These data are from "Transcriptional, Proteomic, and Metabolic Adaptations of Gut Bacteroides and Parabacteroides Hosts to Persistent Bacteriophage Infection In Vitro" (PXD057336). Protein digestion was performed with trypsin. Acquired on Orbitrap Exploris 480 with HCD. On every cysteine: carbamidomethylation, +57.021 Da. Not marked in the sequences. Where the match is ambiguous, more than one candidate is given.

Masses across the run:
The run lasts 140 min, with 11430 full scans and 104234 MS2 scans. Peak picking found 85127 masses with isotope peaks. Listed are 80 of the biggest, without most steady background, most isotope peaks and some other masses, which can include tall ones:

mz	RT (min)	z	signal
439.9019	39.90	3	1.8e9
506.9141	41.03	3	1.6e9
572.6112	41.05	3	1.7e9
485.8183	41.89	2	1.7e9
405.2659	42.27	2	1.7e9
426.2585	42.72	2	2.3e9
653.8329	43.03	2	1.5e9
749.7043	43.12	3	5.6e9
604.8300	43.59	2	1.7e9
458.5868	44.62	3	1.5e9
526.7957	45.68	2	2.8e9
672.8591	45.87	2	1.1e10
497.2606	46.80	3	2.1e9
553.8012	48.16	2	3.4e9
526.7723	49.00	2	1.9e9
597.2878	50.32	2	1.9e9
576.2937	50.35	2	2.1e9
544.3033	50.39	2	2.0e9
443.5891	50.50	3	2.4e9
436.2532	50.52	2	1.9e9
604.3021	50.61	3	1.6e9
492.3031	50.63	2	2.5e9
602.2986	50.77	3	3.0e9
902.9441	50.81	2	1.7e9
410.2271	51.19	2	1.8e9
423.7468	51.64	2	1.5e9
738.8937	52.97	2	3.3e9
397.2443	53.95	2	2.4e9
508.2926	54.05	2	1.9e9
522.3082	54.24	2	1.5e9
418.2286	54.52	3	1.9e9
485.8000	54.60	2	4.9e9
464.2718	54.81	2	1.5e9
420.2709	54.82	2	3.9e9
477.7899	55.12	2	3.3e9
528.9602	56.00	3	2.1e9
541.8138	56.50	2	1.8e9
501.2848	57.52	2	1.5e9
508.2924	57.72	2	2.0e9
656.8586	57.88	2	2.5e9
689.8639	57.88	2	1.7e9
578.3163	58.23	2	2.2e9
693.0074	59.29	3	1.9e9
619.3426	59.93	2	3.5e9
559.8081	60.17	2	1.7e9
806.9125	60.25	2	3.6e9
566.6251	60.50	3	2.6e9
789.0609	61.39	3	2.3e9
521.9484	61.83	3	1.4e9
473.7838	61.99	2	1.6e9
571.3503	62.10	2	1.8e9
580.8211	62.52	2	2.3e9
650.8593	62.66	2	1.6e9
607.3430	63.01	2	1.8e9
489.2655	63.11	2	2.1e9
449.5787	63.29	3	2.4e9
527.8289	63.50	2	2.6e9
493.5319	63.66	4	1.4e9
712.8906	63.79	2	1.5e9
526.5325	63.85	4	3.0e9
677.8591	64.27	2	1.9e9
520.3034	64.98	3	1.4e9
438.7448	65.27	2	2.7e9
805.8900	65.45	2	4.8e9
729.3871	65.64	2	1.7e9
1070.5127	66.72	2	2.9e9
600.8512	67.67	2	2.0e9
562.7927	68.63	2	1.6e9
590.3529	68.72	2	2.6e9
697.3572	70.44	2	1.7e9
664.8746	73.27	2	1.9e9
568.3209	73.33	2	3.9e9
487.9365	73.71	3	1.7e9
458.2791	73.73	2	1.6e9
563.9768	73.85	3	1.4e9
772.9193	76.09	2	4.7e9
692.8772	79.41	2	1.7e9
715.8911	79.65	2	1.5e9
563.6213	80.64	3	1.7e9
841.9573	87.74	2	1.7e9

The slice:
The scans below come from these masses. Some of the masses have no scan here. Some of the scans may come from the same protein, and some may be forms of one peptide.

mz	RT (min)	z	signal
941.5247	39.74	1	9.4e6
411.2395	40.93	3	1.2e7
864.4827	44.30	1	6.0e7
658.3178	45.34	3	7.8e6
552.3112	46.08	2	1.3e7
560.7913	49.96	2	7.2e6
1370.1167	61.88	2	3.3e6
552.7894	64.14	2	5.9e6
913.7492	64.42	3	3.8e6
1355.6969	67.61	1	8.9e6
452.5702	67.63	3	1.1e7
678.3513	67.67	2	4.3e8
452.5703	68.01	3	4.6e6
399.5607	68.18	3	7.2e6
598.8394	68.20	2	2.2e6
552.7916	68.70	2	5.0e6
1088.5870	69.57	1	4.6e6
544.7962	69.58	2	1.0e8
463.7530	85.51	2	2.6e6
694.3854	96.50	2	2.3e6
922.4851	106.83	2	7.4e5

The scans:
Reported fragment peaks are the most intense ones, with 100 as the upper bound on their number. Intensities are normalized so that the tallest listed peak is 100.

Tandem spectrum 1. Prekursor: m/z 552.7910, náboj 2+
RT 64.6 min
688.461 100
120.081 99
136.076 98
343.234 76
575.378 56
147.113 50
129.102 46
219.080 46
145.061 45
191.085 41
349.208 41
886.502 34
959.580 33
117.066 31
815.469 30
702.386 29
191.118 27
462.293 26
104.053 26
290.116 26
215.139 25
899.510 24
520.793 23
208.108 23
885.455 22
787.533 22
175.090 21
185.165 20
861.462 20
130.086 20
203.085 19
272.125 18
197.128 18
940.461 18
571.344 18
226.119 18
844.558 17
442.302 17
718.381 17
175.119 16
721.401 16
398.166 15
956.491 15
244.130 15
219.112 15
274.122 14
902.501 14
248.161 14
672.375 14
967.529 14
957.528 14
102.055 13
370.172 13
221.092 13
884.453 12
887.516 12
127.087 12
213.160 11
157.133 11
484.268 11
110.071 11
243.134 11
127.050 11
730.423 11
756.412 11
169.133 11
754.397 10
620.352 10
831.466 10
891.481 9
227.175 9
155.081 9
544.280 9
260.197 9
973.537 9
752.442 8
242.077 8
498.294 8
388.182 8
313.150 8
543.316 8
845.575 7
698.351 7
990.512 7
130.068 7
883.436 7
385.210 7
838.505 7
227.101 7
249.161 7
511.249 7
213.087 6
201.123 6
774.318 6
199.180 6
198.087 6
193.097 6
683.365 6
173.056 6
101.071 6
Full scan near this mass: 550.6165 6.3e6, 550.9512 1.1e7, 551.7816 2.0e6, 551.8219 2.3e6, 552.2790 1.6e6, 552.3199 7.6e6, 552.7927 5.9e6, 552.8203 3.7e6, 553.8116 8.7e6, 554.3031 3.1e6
What each peak is:
ion	m/z
E immonium	102.055
M immonium	104.053
y1-H2O	129.102
y1-NH3	130.086
y1	147.113
a2	175.090
b2	203.085
b3	274.122
y3	343.234
y4	442.302
prec-CH4SO(2+)	520.793
prec-NH3(2+)	544.280
y5	571.344
b7-CH4SO	698.351
y6	718.381
y7	831.466
y8-CH4SO	838.505
y8	902.501
b9-H2O	940.461
y9	973.537
Interpretation: MAALM(+15.99)EVPVK
Est. probability: 65%
Alternatives: M(+15.99)AALMEVPVK, probability 30%
Too few site-determining ions to place the modification firmly.
Protein: transketolase (DWZ32_19470, A0AB37M8F4, Bacteroides intestinalis)

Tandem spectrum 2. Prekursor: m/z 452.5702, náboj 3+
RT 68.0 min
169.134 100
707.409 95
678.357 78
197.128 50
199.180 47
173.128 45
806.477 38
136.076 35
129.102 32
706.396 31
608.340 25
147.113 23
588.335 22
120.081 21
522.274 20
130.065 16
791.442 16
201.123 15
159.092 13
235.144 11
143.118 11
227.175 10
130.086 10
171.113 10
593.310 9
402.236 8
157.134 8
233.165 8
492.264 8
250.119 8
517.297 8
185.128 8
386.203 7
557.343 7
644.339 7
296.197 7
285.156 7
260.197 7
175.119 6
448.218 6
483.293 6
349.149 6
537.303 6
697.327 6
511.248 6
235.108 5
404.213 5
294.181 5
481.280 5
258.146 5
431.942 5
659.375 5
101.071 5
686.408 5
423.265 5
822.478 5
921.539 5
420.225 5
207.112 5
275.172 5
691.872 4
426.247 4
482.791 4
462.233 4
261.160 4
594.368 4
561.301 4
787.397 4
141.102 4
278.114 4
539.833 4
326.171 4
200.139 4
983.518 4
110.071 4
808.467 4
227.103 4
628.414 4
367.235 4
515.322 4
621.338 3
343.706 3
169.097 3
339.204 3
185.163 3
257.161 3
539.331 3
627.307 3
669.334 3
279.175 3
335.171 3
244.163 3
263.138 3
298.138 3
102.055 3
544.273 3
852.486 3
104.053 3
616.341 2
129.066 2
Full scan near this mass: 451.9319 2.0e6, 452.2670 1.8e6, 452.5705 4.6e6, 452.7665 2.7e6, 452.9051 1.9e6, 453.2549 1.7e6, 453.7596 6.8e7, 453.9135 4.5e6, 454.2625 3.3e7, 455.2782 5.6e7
What each peak is:
ion	m/z
Q immonium	101.071
E immonium	102.055
y1-H2O	129.102
y1-NH3	130.086
a2	141.102
y1	147.113
W immonium	159.092
b2	169.097
y2-H2O	257.161
y2-NH3	258.146
y2	275.172
b3	298.138
y3-H2O	386.203
y3	404.213
b5	511.248
y4	517.297
y5	588.335
y6	659.375
a6	669.334
b6	697.327
Interpretation: APEVNWAAIEQK
Est. probability: 90%
Protein: transketolase (DWZ32_19470, A0AB37M8F4, Bacteroides intestinalis)

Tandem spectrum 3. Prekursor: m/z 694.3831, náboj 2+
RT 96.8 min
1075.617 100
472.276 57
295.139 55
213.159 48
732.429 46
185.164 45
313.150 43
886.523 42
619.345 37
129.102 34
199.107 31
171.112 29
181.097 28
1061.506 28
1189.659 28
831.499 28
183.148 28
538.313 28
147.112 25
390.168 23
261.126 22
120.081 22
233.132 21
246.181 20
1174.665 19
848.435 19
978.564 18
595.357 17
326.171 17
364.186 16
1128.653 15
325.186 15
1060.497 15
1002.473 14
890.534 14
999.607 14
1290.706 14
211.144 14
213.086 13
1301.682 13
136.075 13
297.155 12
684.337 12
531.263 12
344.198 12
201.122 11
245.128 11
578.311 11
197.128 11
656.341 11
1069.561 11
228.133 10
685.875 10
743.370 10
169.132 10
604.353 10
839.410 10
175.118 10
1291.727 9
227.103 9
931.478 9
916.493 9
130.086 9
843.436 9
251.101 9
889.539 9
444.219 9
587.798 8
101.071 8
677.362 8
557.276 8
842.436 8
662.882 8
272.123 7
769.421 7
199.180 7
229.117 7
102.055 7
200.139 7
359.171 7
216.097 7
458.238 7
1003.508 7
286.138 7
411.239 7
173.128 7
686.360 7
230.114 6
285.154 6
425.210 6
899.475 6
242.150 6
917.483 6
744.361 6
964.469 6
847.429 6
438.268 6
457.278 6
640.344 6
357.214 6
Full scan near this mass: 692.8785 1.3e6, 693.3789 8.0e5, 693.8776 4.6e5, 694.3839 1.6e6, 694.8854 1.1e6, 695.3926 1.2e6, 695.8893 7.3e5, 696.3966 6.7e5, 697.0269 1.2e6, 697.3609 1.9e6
What each peak is:
ion	m/z
E immonium	102.055
F immonium	120.081
y1-H2O	129.102
y1-NH3	130.086
y1	147.112
a2	171.112
b2-H2O	181.097
VI-CO internal	185.164
b2	199.107
EV-CO internal	201.122
VI internal	213.159
TN internal	216.097
PE internal	227.103
EV internal	229.117
PF internal	245.128
y2	246.181
a3	285.154
b3-H2O	295.139
b3	313.150
PEV internal	326.171
PFV internal	344.198
y3-H2O	357.214
NPF internal	359.171
PFVI internal	457.278
NPFV internal	458.238
y4	472.276
y9(2+)	538.313
b5	557.276
PFVIF internal	604.353
y5	619.345
b6	656.341
prec-NH3(2+)	685.875
y6	732.429
b7	769.421
y7	831.499
b8	916.493
y8	978.564
y9	1075.617
y10	1189.659
y11	1290.706
Interpretation: PTNPFVIFPEVK
Est. probability: 99%
Protein: transketolase (DWZ32_19470, A0AB37M8F4, Bacteroides intestinalis)

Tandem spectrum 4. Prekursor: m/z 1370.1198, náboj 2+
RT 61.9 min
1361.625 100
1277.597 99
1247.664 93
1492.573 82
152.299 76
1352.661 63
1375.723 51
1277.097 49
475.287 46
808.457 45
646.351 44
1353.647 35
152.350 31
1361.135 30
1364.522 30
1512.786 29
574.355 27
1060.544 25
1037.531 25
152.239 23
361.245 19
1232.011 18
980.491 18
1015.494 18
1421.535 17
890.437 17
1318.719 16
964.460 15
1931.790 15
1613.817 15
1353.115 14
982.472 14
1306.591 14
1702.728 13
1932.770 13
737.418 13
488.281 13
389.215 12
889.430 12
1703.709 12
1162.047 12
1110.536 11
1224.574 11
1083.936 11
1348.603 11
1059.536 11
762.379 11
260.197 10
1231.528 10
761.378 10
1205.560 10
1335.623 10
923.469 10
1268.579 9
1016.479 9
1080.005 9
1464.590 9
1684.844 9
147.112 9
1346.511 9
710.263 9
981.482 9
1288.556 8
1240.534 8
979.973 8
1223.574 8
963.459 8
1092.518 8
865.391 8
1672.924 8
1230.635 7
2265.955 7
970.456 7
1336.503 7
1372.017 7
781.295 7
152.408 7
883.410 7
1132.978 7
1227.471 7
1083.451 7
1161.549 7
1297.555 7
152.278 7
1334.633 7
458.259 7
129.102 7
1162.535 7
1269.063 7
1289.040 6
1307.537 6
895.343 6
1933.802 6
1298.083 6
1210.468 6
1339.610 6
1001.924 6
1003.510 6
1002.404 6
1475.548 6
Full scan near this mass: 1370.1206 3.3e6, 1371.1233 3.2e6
What each peak is:
ion	m/z
y1-H2O	129.102
y1	147.112
y2	260.197
y3	361.245
y4-NH3	458.259
y4	475.287
y5	574.355
b7	710.263
y6	737.418
b8	781.295
y7	808.457
b9	895.343
y8	923.469
y9-NH3	963.459
y19(2+)	979.973
y9	980.491
b21(2+)	1001.924
y20(2+)	1015.494
y10	1037.531
y21(2+)	1080.005
b22(2+)	1083.451
b23(2+)	1132.978
y22(2+)	1161.549
y22(2+) isotope	1162.047
b12	1227.471
y12-NH3	1230.635
b25-H2O(2+)	1231.528
b25-NH3(2+)	1232.011
b25(2+)	1240.534
y12	1247.664
y25-NH3(2+)	1268.579
y25(2+)	1277.097
y25(2+) isotope	1277.597
b26-NH3(2+)	1288.556
y13	1318.719
b13-H2O	1346.511
prec-H2O(2+)	1361.135
prec-NH3(2+)	1361.625
b13	1364.522
y14	1375.723
b14	1421.535
a15	1464.590
b15-NH3	1475.548
b15	1492.573
y15	1512.786
y16	1613.817
y17	1684.844
b17	1702.728
b20	1931.790
Interpretation: ADGSSYEANCATHGAPLGGDAYVNTIK
Est. probability: 99%
Protein: transketolase (DWZ32_19470, A0AB37M8F4, Bacteroides intestinalis)

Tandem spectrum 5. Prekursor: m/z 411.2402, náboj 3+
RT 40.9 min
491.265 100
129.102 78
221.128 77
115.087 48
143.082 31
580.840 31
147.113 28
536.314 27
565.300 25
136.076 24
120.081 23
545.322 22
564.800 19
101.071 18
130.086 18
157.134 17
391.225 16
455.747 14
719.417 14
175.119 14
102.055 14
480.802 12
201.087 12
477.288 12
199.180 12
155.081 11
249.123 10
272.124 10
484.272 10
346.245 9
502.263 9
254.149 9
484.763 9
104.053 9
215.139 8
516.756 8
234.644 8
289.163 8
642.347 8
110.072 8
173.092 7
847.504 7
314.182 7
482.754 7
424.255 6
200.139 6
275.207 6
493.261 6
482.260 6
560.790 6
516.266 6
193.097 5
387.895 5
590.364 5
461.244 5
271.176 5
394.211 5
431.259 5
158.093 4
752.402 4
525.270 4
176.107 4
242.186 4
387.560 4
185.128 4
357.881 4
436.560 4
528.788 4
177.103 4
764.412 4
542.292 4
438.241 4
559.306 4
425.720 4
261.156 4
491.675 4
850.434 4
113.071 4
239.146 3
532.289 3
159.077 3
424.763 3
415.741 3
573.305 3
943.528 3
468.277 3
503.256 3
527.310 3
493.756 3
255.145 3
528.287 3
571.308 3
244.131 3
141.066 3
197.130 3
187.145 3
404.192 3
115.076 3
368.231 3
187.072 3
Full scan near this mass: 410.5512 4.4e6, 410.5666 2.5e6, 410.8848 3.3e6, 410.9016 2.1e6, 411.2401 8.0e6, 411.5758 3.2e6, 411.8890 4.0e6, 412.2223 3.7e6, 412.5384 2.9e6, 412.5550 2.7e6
What each peak is:
ion	m/z
E immonium	102.055
M immonium	104.053
a2	115.087
y1-H2O	129.102
y1-NH3	130.086
b2	143.082
y1	147.113
y4(2+)	239.146
a3	244.131
b3	272.124
y2	275.207
y3	346.245
y10(3+)	387.560
y10(3+) isotope	387.895
y7-NH3(2+)	415.741
y7(2+)	424.255
y4	477.288
y8(2+)	480.802
y9-H2O(2+)	536.314
y9(2+)	545.322
y10(2+)	580.840
y5	590.364
b6	642.347
y6	719.417
y7	847.504
Interpretation: AAELKEIMAKK
Est. probability: 99%
Protein: transketolase (DWZ32_19470, A0AB37M8F4, Bacteroides intestinalis)

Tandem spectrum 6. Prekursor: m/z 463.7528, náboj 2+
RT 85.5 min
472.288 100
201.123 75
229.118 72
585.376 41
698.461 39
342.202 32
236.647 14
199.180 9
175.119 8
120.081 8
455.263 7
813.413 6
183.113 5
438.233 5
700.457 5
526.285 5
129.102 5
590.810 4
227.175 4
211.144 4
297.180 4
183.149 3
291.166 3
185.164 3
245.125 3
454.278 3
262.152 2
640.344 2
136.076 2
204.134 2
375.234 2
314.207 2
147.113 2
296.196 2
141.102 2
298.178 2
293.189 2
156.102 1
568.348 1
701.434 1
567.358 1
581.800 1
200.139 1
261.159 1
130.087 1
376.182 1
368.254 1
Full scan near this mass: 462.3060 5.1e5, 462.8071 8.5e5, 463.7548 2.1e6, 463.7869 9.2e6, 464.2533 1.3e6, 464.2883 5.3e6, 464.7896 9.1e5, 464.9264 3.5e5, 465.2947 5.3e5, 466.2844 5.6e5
What each peak is:
ion	m/z
F immonium	120.081
y1-H2O	129.102
y1-NH3	130.087
y1	147.113
a2	201.123
y2	204.134
b2	229.118
LF internal	261.159
y3	291.166
a3	314.207
b3	342.202
y4	438.233
y7	813.413
Interpretation: LDLFFSGK
Est. probability: 99%
Protein: transketolase (DWZ32_19470, A0AB37M8F4, Bacteroides intestinalis)

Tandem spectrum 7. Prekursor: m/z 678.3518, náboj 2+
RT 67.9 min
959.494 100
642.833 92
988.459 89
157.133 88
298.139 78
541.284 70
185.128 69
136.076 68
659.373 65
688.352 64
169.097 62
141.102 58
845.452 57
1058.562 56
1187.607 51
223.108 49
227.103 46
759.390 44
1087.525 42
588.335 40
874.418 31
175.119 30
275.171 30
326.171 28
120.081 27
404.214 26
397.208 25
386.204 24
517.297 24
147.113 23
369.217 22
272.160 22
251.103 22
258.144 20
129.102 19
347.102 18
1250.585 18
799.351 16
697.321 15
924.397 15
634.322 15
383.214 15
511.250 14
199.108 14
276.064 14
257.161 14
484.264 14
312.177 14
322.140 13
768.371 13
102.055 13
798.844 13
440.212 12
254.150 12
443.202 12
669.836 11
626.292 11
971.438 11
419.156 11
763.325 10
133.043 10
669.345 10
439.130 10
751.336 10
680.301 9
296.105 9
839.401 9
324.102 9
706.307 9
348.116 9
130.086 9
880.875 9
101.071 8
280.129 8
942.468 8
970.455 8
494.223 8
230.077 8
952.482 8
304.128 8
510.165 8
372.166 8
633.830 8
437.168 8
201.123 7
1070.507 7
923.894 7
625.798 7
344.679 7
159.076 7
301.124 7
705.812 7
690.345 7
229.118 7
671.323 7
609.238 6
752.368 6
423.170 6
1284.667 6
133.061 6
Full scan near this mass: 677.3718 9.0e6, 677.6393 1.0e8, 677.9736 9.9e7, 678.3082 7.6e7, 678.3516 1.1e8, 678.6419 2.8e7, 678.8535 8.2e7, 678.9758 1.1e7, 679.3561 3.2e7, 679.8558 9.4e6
Same neutral mass as scan 2, at another charge and at about the same time. The peaks in common include that scan's b3, b5, y1, y2, y3, y4, y5 and y6.
What each peak is:
ion	m/z
Q immonium	101.071
E immonium	102.055
y1-H2O	129.102
y1-NH3	130.086
a2	141.102
y1	147.113
b2	169.097
PE-CO internal	199.108
EV-CO internal	201.123
PE internal	227.103
EV internal	229.118
y2-H2O	257.161
y2-NH3	258.144
y2	275.171
b3-H2O	280.129
b3	298.139
PEV internal	326.171
NWA internal	372.166
y3-H2O	386.204
b4	397.208
y3	404.214
PEVN internal	440.212
NWAA internal	443.202
b5-NH3	494.223
b5	511.250
y4	517.297
y5	588.335
PEVNW internal	626.292
y11-H2O(2+)	633.830
y11-NH3(2+)	634.322
y11(2+)	642.833
y6	659.373
prec-H2O(2+)	669.345
prec-NH3(2+)	669.836
b6-NH3	680.301
b7-NH3	751.336
b7	768.371
b8	839.401
y7	845.452
y8-NH3	942.468
b9	952.482
y8	959.494
y9	1058.562
y10	1187.607
y11	1284.667
Interpretation: APEVNWAAIEQK
Est. probability: 99%
Protein: transketolase (DWZ32_19470, A0AB37M8F4, Bacteroides intestinalis)
Likely co-fragmented peptide: LASYADCYVNDAFGTAHR, charge 3, m/z 677.64; its peaks: y1 175.119, b2 185.128, b3 272.160, y2 312.177, y3 383.214, y4 484.264, y5 541.284, y6 688.352, y7 759.390, y8 874.418, y9 988.459, y10 1087.525, y11 1250.585

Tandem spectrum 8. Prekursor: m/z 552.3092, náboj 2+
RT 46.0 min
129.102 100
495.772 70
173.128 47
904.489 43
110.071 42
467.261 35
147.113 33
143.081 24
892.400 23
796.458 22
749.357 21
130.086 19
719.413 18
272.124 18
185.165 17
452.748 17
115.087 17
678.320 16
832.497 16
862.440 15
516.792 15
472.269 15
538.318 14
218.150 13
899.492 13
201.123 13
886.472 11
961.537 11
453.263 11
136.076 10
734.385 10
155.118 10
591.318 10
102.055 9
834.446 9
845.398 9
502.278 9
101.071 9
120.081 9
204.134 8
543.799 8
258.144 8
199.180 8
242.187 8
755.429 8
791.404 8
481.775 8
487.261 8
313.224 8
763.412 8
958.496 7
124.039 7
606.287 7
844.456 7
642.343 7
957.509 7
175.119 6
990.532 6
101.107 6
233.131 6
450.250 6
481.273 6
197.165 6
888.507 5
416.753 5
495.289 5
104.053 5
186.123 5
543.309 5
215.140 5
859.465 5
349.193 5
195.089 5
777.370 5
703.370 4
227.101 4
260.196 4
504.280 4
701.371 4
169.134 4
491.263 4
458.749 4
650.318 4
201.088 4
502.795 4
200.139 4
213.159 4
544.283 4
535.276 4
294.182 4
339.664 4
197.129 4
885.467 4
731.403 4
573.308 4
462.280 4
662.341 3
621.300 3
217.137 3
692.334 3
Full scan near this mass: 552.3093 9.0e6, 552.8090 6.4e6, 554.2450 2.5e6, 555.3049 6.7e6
Compared with scan 5, this peptide measures about 128.09 Da lighter. The peaks in common include scan 5's b2, b3, b6 and y1. Shifted by that mass: that scan's y3 to 218.150 (y2 here), y4 to 349.193 (y3 here), y5 to 462.280 (y4 here), y6 to 591.318 (y5 here), y7 to 719.413 (y6 here).
What each peak is:
ion	m/z
K immonium	101.107
E immonium	102.055
M immonium	104.053
a2	115.087
y1-H2O	129.102
y1-NH3	130.086
b2	143.081
y1	147.113
y2-H2O	200.139
y2-NH3	201.123
y2	218.150
b3	272.124
y3	349.193
y7(2+)	416.753
y4	462.280
y8-H2O(2+)	472.269
y8(2+)	481.273
b5-H2O	495.289
y9(2+)	516.792
prec-H2O(2+)	543.309
prec-NH3(2+)	543.799
y5-H2O	573.308
y5	591.318
b6	642.343
y6	719.413
b7	755.429
y7	832.497
b8	886.472
b9	957.509
y8	961.537
Interpretation: AAELKEIMAK
Est. probability: 99%
Protein: transketolase (DWZ32_19470, A0AB37M8F4, Bacteroides intestinalis)

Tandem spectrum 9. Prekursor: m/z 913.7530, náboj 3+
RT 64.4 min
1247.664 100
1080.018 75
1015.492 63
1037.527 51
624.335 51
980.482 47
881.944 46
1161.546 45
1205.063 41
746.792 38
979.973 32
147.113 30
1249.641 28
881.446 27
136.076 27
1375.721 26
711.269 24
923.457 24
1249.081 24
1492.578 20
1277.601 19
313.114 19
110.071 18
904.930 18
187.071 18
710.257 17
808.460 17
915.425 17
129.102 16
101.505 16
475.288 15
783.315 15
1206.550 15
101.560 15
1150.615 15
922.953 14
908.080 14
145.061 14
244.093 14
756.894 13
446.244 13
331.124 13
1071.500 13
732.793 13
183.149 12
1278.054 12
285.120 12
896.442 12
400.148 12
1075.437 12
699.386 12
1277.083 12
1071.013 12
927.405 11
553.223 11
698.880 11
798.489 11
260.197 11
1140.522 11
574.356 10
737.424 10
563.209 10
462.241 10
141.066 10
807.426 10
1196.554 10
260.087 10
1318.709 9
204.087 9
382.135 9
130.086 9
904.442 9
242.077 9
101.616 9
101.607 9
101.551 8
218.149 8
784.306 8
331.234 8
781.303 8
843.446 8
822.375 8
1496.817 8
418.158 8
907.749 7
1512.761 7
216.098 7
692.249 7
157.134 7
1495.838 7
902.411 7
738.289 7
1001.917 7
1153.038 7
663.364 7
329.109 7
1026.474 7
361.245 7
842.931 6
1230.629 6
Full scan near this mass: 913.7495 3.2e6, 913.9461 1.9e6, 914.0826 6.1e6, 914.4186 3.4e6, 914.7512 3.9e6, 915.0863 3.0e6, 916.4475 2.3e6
Same neutral mass as scan 4, in a different charge state, but 2 min later. The peaks in common include scan 4's y12, y13, y14, y19(2+), y20(2+), y21(2+), y22(2+) and y25(2+).
What each peak is:
ion	m/z
H immonium	110.071
y1-H2O	129.102
y1-NH3	130.086
Y immonium	136.076
GS internal	145.061
y1	147.113
b2	187.071
a3	216.098
DGS-H2O internal	242.077
b3	244.093
DGS internal	260.087
y2	260.197
b4-H2O	313.114
b4	331.124
y3	361.245
b5-H2O	400.148
b5	418.158
y8(2+)	462.241
y4	475.288
b6-H2O	563.209
y5	574.356
y12(2+)	624.335
b7-H2O	692.249
b7	710.257
b14(2+)	711.269
y6	737.424
b15(2+)	746.792
y15(2+)	756.894
b8	781.303
y16(2+)	807.426
y7	808.460
y17(2+)	842.931
prec-H2O(3+)	907.749
prec-NH3(3+)	908.080
y18(2+)	922.953
y18(2+) isotope	923.457
y19(2+)	979.973
y19(2+) isotope	980.482
b21(2+)	1001.917
y20(2+)	1015.492
y10	1037.527
y21-H2O(2+)	1071.013
y21-NH3(2+)	1071.500
y21(2+)	1080.018
y11	1150.615
y22-NH3(2+)	1153.038
y22(2+)	1161.546
y23-NH3(2+)	1196.554
y23(2+)	1205.063
y12-NH3	1230.629
y12	1247.664
y25(2+)	1277.083
y13	1318.709
y14	1375.721
b15	1492.578
Interpretation: ADGSSYEANCATHGAPLGGDAYVNTIK
Est. probability: 99%
Protein: transketolase (DWZ32_19470, A0AB37M8F4, Bacteroides intestinalis)

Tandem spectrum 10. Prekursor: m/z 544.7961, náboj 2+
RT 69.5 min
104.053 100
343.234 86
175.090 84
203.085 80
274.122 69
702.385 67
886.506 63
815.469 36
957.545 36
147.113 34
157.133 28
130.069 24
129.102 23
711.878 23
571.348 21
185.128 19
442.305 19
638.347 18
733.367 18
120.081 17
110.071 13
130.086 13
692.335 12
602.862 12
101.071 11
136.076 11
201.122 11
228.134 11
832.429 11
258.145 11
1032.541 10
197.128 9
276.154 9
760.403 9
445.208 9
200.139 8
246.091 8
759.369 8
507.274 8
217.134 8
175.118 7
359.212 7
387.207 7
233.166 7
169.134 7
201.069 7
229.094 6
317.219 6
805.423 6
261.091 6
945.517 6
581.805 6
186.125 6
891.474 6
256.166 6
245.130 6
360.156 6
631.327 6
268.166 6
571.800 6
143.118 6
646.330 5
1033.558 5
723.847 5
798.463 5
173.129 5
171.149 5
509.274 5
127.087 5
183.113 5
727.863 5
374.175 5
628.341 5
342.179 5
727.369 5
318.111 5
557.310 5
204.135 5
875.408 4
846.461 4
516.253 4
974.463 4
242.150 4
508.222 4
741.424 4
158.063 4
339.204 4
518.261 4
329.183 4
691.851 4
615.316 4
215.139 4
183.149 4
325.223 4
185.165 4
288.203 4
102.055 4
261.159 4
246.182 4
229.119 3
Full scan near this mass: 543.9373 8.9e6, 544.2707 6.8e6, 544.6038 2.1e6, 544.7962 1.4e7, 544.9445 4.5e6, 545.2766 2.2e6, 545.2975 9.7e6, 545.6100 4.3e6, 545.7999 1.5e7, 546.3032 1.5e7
What each peak is:
ion	m/z
E immonium	102.055
M immonium	104.053
y1-H2O	129.102
y1-NH3	130.086
y1	147.113
AL-CO internal	157.133
VP-CO internal	169.134
a2	175.090
AL internal	185.128
VP internal	197.128
EV-CO internal	201.122
b2	203.085
EV internal	229.119
LM internal	245.130
y2	246.182
AAL internal	256.166
ME internal	261.091
b3	274.122
y3-H2O	325.223
y3	343.234
a4	359.212
MEV internal	360.156
LME internal	374.175
b4	387.207
y4	442.305
y5	571.348
y6	702.385
y7	815.469
y8	886.506
y9	957.545
Interpretation: MAALMEVPVK
Est. probability: 99%
Protein: transketolase (DWZ32_19470, A0AB37M8F4, Bacteroides intestinalis)

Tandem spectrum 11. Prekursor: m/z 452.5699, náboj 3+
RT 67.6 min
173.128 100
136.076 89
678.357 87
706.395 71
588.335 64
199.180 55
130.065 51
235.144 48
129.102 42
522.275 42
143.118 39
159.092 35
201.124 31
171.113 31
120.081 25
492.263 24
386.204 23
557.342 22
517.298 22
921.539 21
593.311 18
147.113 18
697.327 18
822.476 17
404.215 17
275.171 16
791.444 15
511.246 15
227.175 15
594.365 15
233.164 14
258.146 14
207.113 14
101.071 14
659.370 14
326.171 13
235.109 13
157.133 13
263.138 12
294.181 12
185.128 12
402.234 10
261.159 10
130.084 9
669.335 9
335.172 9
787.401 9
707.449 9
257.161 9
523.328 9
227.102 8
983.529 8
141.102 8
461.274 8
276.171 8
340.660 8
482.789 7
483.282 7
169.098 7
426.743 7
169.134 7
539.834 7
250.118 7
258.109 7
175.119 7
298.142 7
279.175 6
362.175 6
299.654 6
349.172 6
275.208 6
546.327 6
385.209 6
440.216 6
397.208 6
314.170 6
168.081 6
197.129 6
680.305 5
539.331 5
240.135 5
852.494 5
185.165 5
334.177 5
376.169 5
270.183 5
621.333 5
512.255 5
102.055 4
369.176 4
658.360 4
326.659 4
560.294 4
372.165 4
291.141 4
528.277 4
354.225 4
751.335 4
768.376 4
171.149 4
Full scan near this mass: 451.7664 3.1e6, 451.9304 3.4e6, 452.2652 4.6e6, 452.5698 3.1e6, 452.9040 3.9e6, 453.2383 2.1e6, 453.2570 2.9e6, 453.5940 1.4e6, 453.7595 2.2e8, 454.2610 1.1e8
Same precursor as scan 2 and at about the same time. Shared peaks include that scan's b5, b6, y1, y2, y3, y4, y5 and y6.
What each peak is:
ion	m/z
Q immonium	101.071
E immonium	102.055
y1-H2O	129.102
y1-NH3	130.084
a2	141.102
y1	147.113
W immonium	159.092
b2	169.098
y2-H2O	257.161
y2-NH3	258.146
y2	275.171
b3	298.142
y3-H2O	386.204
b4	397.208
y3	404.215
b5	511.246
y4	517.298
y5	588.335
y6	659.370
a6	669.335
b6-NH3	680.305
b6	697.327
b7-NH3	751.335
b7	768.376
Interpretation: APEVNWAAIEQK
Est. probability: 99%
Protein: transketolase (DWZ32_19470, A0AB37M8F4, Bacteroides intestinalis)
Likely co-fragmented peptide: YVAVVDIATFKK, charge 3, m/z 451.93; its peaks: b2 263.138, y2 275.208, b3 334.177, y5 594.365, y6 707.449, y7 822.476, y8 921.539

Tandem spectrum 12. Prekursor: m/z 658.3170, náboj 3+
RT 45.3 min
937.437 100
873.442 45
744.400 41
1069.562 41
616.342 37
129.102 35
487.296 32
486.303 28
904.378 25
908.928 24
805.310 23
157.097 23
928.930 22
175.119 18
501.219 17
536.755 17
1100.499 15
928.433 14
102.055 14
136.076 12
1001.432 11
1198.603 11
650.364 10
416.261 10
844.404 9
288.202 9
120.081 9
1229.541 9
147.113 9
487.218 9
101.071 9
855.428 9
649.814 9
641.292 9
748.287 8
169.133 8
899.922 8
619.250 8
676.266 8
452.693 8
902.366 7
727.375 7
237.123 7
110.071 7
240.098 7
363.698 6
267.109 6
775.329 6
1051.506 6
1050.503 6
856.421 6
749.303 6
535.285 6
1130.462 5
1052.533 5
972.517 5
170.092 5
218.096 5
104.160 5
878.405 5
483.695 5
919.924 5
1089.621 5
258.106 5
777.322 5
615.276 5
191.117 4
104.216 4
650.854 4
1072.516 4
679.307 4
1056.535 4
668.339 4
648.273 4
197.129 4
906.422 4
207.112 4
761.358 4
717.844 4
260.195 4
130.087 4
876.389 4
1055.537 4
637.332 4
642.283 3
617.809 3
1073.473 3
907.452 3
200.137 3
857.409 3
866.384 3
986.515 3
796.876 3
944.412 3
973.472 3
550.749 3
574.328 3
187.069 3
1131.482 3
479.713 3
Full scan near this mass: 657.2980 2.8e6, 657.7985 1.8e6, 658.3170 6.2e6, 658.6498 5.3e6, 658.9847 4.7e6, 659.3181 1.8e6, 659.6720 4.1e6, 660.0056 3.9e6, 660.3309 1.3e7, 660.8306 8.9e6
What each peak is:
ion	m/z
Q immonium	101.071
E immonium	102.055
H immonium	110.071
a2	129.102
b2	157.097
PV-CO internal	169.133
y1	175.119
GE internal	187.069
PV internal	197.129
EQ-H2O internal	240.098
EQ internal	258.106
HE internal	267.109
y2	288.202
y6-H2O(2+)	363.698
y3	416.261
b9(2+)	452.693
y4	487.296
b10(2+)	501.219
y9(2+)	535.285
b11(2+)	550.749
b12(2+)	615.276
y5	616.342
y11(2+)	668.339
b13(2+)	679.307
y6-NH3	727.375
y6	744.400
b8	775.329
y15(2+)	844.404
y7-H2O	855.428
y7-NH3	856.421
y7	873.442
a9	876.389
b17(2+)	899.922
b9	904.378
y16(2+)	908.928
y17-H2O(2+)	928.433
y17-NH3(2+)	928.930
y17(2+)	937.437
y8	972.517
b10	1001.432
y9-NH3	1052.533
y9	1069.562
b11	1100.499
y10	1198.603
b12	1229.541
Interpretation: VGED(-18.01)GPTHEPVEQEAQIR
Est. probability: 50%
Alternatives: VGEDGPT(-18.01)HEPVEQEAQIR, probability 35%
Too few site-determining ions to place the modification firmly.
Protein: transketolase (DWZ32_19470, A0AB37M8F4, Bacteroides intestinalis)

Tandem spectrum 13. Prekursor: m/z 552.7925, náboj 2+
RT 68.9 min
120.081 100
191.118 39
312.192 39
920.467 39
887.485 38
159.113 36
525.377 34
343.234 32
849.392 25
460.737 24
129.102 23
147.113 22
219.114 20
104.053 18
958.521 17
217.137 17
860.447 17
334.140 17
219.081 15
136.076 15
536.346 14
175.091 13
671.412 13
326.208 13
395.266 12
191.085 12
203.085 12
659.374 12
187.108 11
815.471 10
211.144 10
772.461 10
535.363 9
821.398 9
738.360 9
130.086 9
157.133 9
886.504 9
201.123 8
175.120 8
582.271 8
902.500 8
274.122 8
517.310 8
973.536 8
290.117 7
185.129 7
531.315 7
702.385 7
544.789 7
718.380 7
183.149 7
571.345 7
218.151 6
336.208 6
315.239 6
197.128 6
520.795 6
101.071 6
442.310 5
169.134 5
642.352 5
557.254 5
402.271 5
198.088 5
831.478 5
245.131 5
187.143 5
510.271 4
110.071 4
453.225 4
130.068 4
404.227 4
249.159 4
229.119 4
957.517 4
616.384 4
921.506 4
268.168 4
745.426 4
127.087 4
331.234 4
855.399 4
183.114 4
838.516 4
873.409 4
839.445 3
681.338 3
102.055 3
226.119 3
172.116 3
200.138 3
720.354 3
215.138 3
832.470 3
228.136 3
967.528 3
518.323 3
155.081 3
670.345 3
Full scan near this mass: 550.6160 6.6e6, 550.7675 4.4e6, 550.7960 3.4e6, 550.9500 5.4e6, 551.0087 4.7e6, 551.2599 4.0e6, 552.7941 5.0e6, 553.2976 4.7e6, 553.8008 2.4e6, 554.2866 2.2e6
Relative to scan 10, the neutral mass is about 15.99 Da heavier. Recurring here: that scan's b2, b3, y1, y3 and y5. Shifted by that mass: scan 10's y6 to 718.380, y8 to 902.500, y9 to 973.536.
What each peak is:
ion	m/z
E immonium	102.055
M immonium	104.053
y1-H2O	129.102
y1-NH3	130.086
y1	147.113
a2	175.091
b2	203.085
b3	274.122
y3-NH3	326.208
y3	343.234
prec-CH4SO(2+)	520.795
y5	571.345
y6	718.380
y8	902.500
y9	973.536
Interpretation: MAALM(+15.99)EVPVK
Est. probability: 90%
Alternatives: M(+15.99)AALMEVPVK, probability 5%
Too few site-determining ions to place the modification firmly.
Protein: transketolase (DWZ32_19470, A0AB37M8F4, Bacteroides intestinalis)

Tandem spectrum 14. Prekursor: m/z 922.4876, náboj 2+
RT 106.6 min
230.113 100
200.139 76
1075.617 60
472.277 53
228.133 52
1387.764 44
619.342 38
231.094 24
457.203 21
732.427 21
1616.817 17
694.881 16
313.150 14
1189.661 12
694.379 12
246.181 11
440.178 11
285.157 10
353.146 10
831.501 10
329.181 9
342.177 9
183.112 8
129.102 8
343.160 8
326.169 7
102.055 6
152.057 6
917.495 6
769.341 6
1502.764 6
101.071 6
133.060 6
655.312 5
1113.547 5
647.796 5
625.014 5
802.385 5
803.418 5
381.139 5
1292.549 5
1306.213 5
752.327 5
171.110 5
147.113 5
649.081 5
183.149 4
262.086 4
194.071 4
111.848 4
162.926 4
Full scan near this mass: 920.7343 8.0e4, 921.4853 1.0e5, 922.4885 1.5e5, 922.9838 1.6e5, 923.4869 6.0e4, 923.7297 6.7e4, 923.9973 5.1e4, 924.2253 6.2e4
Against scan 3, the neutral mass is about 456.21 Da heavier. Shared peaks include scan 3's y1, y2, y4, y5, y6, y7, y9 and y10. Shifted by that mass: scan 3's b2 to 655.312 (b7 here), b3 to 769.341 (b8 here).
What each peak is:
ion	m/z
E immonium	102.055
y1-H2O	129.102
y1	147.113
a2	200.139
b2	228.133
y2	246.181
b3	285.157
PTN internal	313.150
PEV internal	326.169
b4	342.177
LGGD internal	343.160
b5-NH3	440.178
b5	457.203
y4	472.277
y5	619.342
b7	655.312
y12(2+)	694.379
y12(2+) isotope	694.881
y6	732.427
b8-NH3	752.327
b8	769.341
y7	831.501
y9	1075.617
y10	1189.661
y12	1387.764
y13	1502.764
y15	1616.817
Interpretation: NLGGDPTNPFVIFPEVK
Est. probability: 99%
Protein: transketolase (DWZ32_19470, A0AB37M8F4, Bacteroides intestinalis)

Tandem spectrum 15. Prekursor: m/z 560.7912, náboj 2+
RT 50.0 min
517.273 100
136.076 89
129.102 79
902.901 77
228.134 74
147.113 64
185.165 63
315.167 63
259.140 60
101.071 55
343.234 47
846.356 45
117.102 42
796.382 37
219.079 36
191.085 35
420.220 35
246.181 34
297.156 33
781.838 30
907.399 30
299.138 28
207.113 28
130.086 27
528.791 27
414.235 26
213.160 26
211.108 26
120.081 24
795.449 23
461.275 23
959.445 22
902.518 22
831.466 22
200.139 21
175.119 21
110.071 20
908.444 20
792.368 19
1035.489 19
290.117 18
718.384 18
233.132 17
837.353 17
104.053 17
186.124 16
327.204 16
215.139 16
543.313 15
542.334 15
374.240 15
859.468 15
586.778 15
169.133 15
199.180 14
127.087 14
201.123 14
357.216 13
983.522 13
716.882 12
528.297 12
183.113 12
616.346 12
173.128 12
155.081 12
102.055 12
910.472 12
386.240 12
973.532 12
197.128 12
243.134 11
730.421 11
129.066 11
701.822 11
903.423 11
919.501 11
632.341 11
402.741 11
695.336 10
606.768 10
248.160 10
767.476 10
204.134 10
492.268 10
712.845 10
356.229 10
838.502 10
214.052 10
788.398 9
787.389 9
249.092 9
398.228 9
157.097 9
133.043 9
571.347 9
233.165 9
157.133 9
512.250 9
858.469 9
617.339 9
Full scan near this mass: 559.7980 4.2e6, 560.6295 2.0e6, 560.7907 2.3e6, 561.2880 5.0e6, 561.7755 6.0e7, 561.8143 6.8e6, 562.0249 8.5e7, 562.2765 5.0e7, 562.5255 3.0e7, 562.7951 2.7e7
Against scan 13, this peptide measures about 16.00 Da heavier. The peaks in common include scan 13's y1, y3, y5, y6 and y9. Shifted by that mass: scan 13's b2 to 219.079, b3 to 290.117.
What each peak is:
ion	m/z
E immonium	102.055
M immonium	104.053
y1-H2O	129.102
y1-NH3	130.086
y1	147.113
b2-CH4SO	155.081
a2	191.085
b2	219.079
y2	246.181
b3	290.117
y3	343.234
prec-CH4SO(2+)	528.791
y5	571.347
y6	718.384
y7	831.466
y8-CH4SO	838.502
b9-CH4SO	910.472
y9	973.532
Interpretation: M(+15.99)AALM(+15.99)EVPVK
Est. probability: 99%
Protein: transketolase (DWZ32_19470, A0AB37M8F4, Bacteroides intestinalis)
Likely co-fragmented peptide: VQVILECTEHKDSGMPGTSR, charge 4, m/z 561.77; its peaks: y1 175.119, b2 228.134, b3 327.204, y4 420.220, y5 517.273, y8 792.368, y9 907.399, y10 1035.489

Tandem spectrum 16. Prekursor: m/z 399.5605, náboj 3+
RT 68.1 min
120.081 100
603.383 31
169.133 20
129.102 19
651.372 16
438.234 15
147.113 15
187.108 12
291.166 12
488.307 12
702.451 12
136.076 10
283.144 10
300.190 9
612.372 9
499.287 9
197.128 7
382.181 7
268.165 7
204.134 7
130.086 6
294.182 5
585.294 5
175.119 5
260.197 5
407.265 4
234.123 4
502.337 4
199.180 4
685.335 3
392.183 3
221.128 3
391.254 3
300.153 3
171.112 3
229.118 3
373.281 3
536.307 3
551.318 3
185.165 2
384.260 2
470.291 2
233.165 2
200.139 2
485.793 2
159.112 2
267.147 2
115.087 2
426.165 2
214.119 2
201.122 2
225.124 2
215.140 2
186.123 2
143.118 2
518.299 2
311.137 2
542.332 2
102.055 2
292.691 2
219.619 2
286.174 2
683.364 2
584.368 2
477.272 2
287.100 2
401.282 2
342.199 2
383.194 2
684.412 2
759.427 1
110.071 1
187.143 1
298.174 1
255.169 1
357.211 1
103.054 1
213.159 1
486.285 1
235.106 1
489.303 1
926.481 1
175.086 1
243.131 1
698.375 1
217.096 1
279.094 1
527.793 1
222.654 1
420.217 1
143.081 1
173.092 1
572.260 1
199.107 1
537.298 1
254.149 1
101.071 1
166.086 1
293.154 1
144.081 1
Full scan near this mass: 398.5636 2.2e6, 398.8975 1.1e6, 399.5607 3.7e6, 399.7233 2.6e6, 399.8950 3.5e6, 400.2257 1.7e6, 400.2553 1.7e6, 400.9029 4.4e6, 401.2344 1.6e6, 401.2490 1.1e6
Against scan 6, this peptide measures about 270.17 Da heavier. Shared peaks include that scan's y1, y2, y3 and y4. Moved by the same mass: that scan's b2 to 499.287 (b5 here), b3 to 612.372 (b6 here).
What each peak is:
ion	m/z
a2	115.087
F immonium	120.081
y1-H2O	129.102
y1-NH3	130.086
b2	143.081
y1	147.113
y2-H2O	186.123
y2-NH3	187.108
AK internal	200.139
LD-CO internal	201.122
y2	204.134
FS-H2O internal	217.096
y4(2+)	219.619
LD internal	229.118
FS internal	235.106
b3-NH3	254.149
y3	291.166
y5(2+)	293.154
b6-NH3(2+)	298.174
LDL internal	342.199
KLD internal	357.211
b4	384.260
y4-H2O	420.217
y4	438.234
b5	499.287
y9(2+)	527.793
y5	585.294
b6	612.372
y6	698.375
b7	759.427
y8	926.481
Interpretation: AAKLDLFFSGK
Est. probability: 99%
Protein: transketolase (DWZ32_19470, A0AB37M8F4, Bacteroides intestinalis)

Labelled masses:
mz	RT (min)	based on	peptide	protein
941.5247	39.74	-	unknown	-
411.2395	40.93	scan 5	AAELKEIMAKK	transketolase (A0AB37M8F4)
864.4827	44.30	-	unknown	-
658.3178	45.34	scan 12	VGED(-18.01)GPTHEPVEQEAQIR (site uncertain)	transketolase (A0AB37M8F4)
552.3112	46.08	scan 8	AAELKEIMAK	transketolase (A0AB37M8F4)
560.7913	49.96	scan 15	M(+15.99)AALM(+15.99)EVPVK	transketolase (A0AB37M8F4)
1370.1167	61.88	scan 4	ADGSSYEANCATHGAPLGGDAYVNTIK	transketolase (A0AB37M8F4)
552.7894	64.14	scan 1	MAALM(+15.99)EVPVK (site uncertain)	transketolase (A0AB37M8F4)
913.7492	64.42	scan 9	ADGSSYEANCATHGAPLGGDAYVNTIK	transketolase (A0AB37M8F4)
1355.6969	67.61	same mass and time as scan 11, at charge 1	APEVNWAAIEQK	transketolase (A0AB37M8F4)
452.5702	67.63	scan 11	APEVNWAAIEQK	transketolase (A0AB37M8F4)
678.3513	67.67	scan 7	APEVNWAAIEQK	transketolase (A0AB37M8F4)
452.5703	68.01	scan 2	APEVNWAAIEQK	transketolase (A0AB37M8F4)
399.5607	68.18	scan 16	AAKLDLFFSGK	transketolase (A0AB37M8F4)
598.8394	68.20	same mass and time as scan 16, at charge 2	AAKLDLFFSGK	transketolase (A0AB37M8F4)
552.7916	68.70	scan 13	MAALM(+15.99)EVPVK (site uncertain)	transketolase (A0AB37M8F4)
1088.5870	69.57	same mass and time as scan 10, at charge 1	MAALMEVPVK	transketolase (A0AB37M8F4)
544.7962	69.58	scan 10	MAALMEVPVK	transketolase (A0AB37M8F4)
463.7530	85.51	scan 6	LDLFFSGK	transketolase (A0AB37M8F4)
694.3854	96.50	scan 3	PTNPFVIFPEVK	transketolase (A0AB37M8F4)
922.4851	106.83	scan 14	NLGGDPTNPFVIFPEVK	transketolase (A0AB37M8F4)

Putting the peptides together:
- Scans 1, 2, 3, 4, 5, 6, 7, 8, 9, 10, 11, 12, 13, 14, 15 and 16: 10 peptides of transketolase (DWZ32_19470, A0AB37M8F4, Bacteroides intestinalis). These scans cover residues 251-294, 301-311, 326-348, 446-455 and 465-482 of its 669 residues.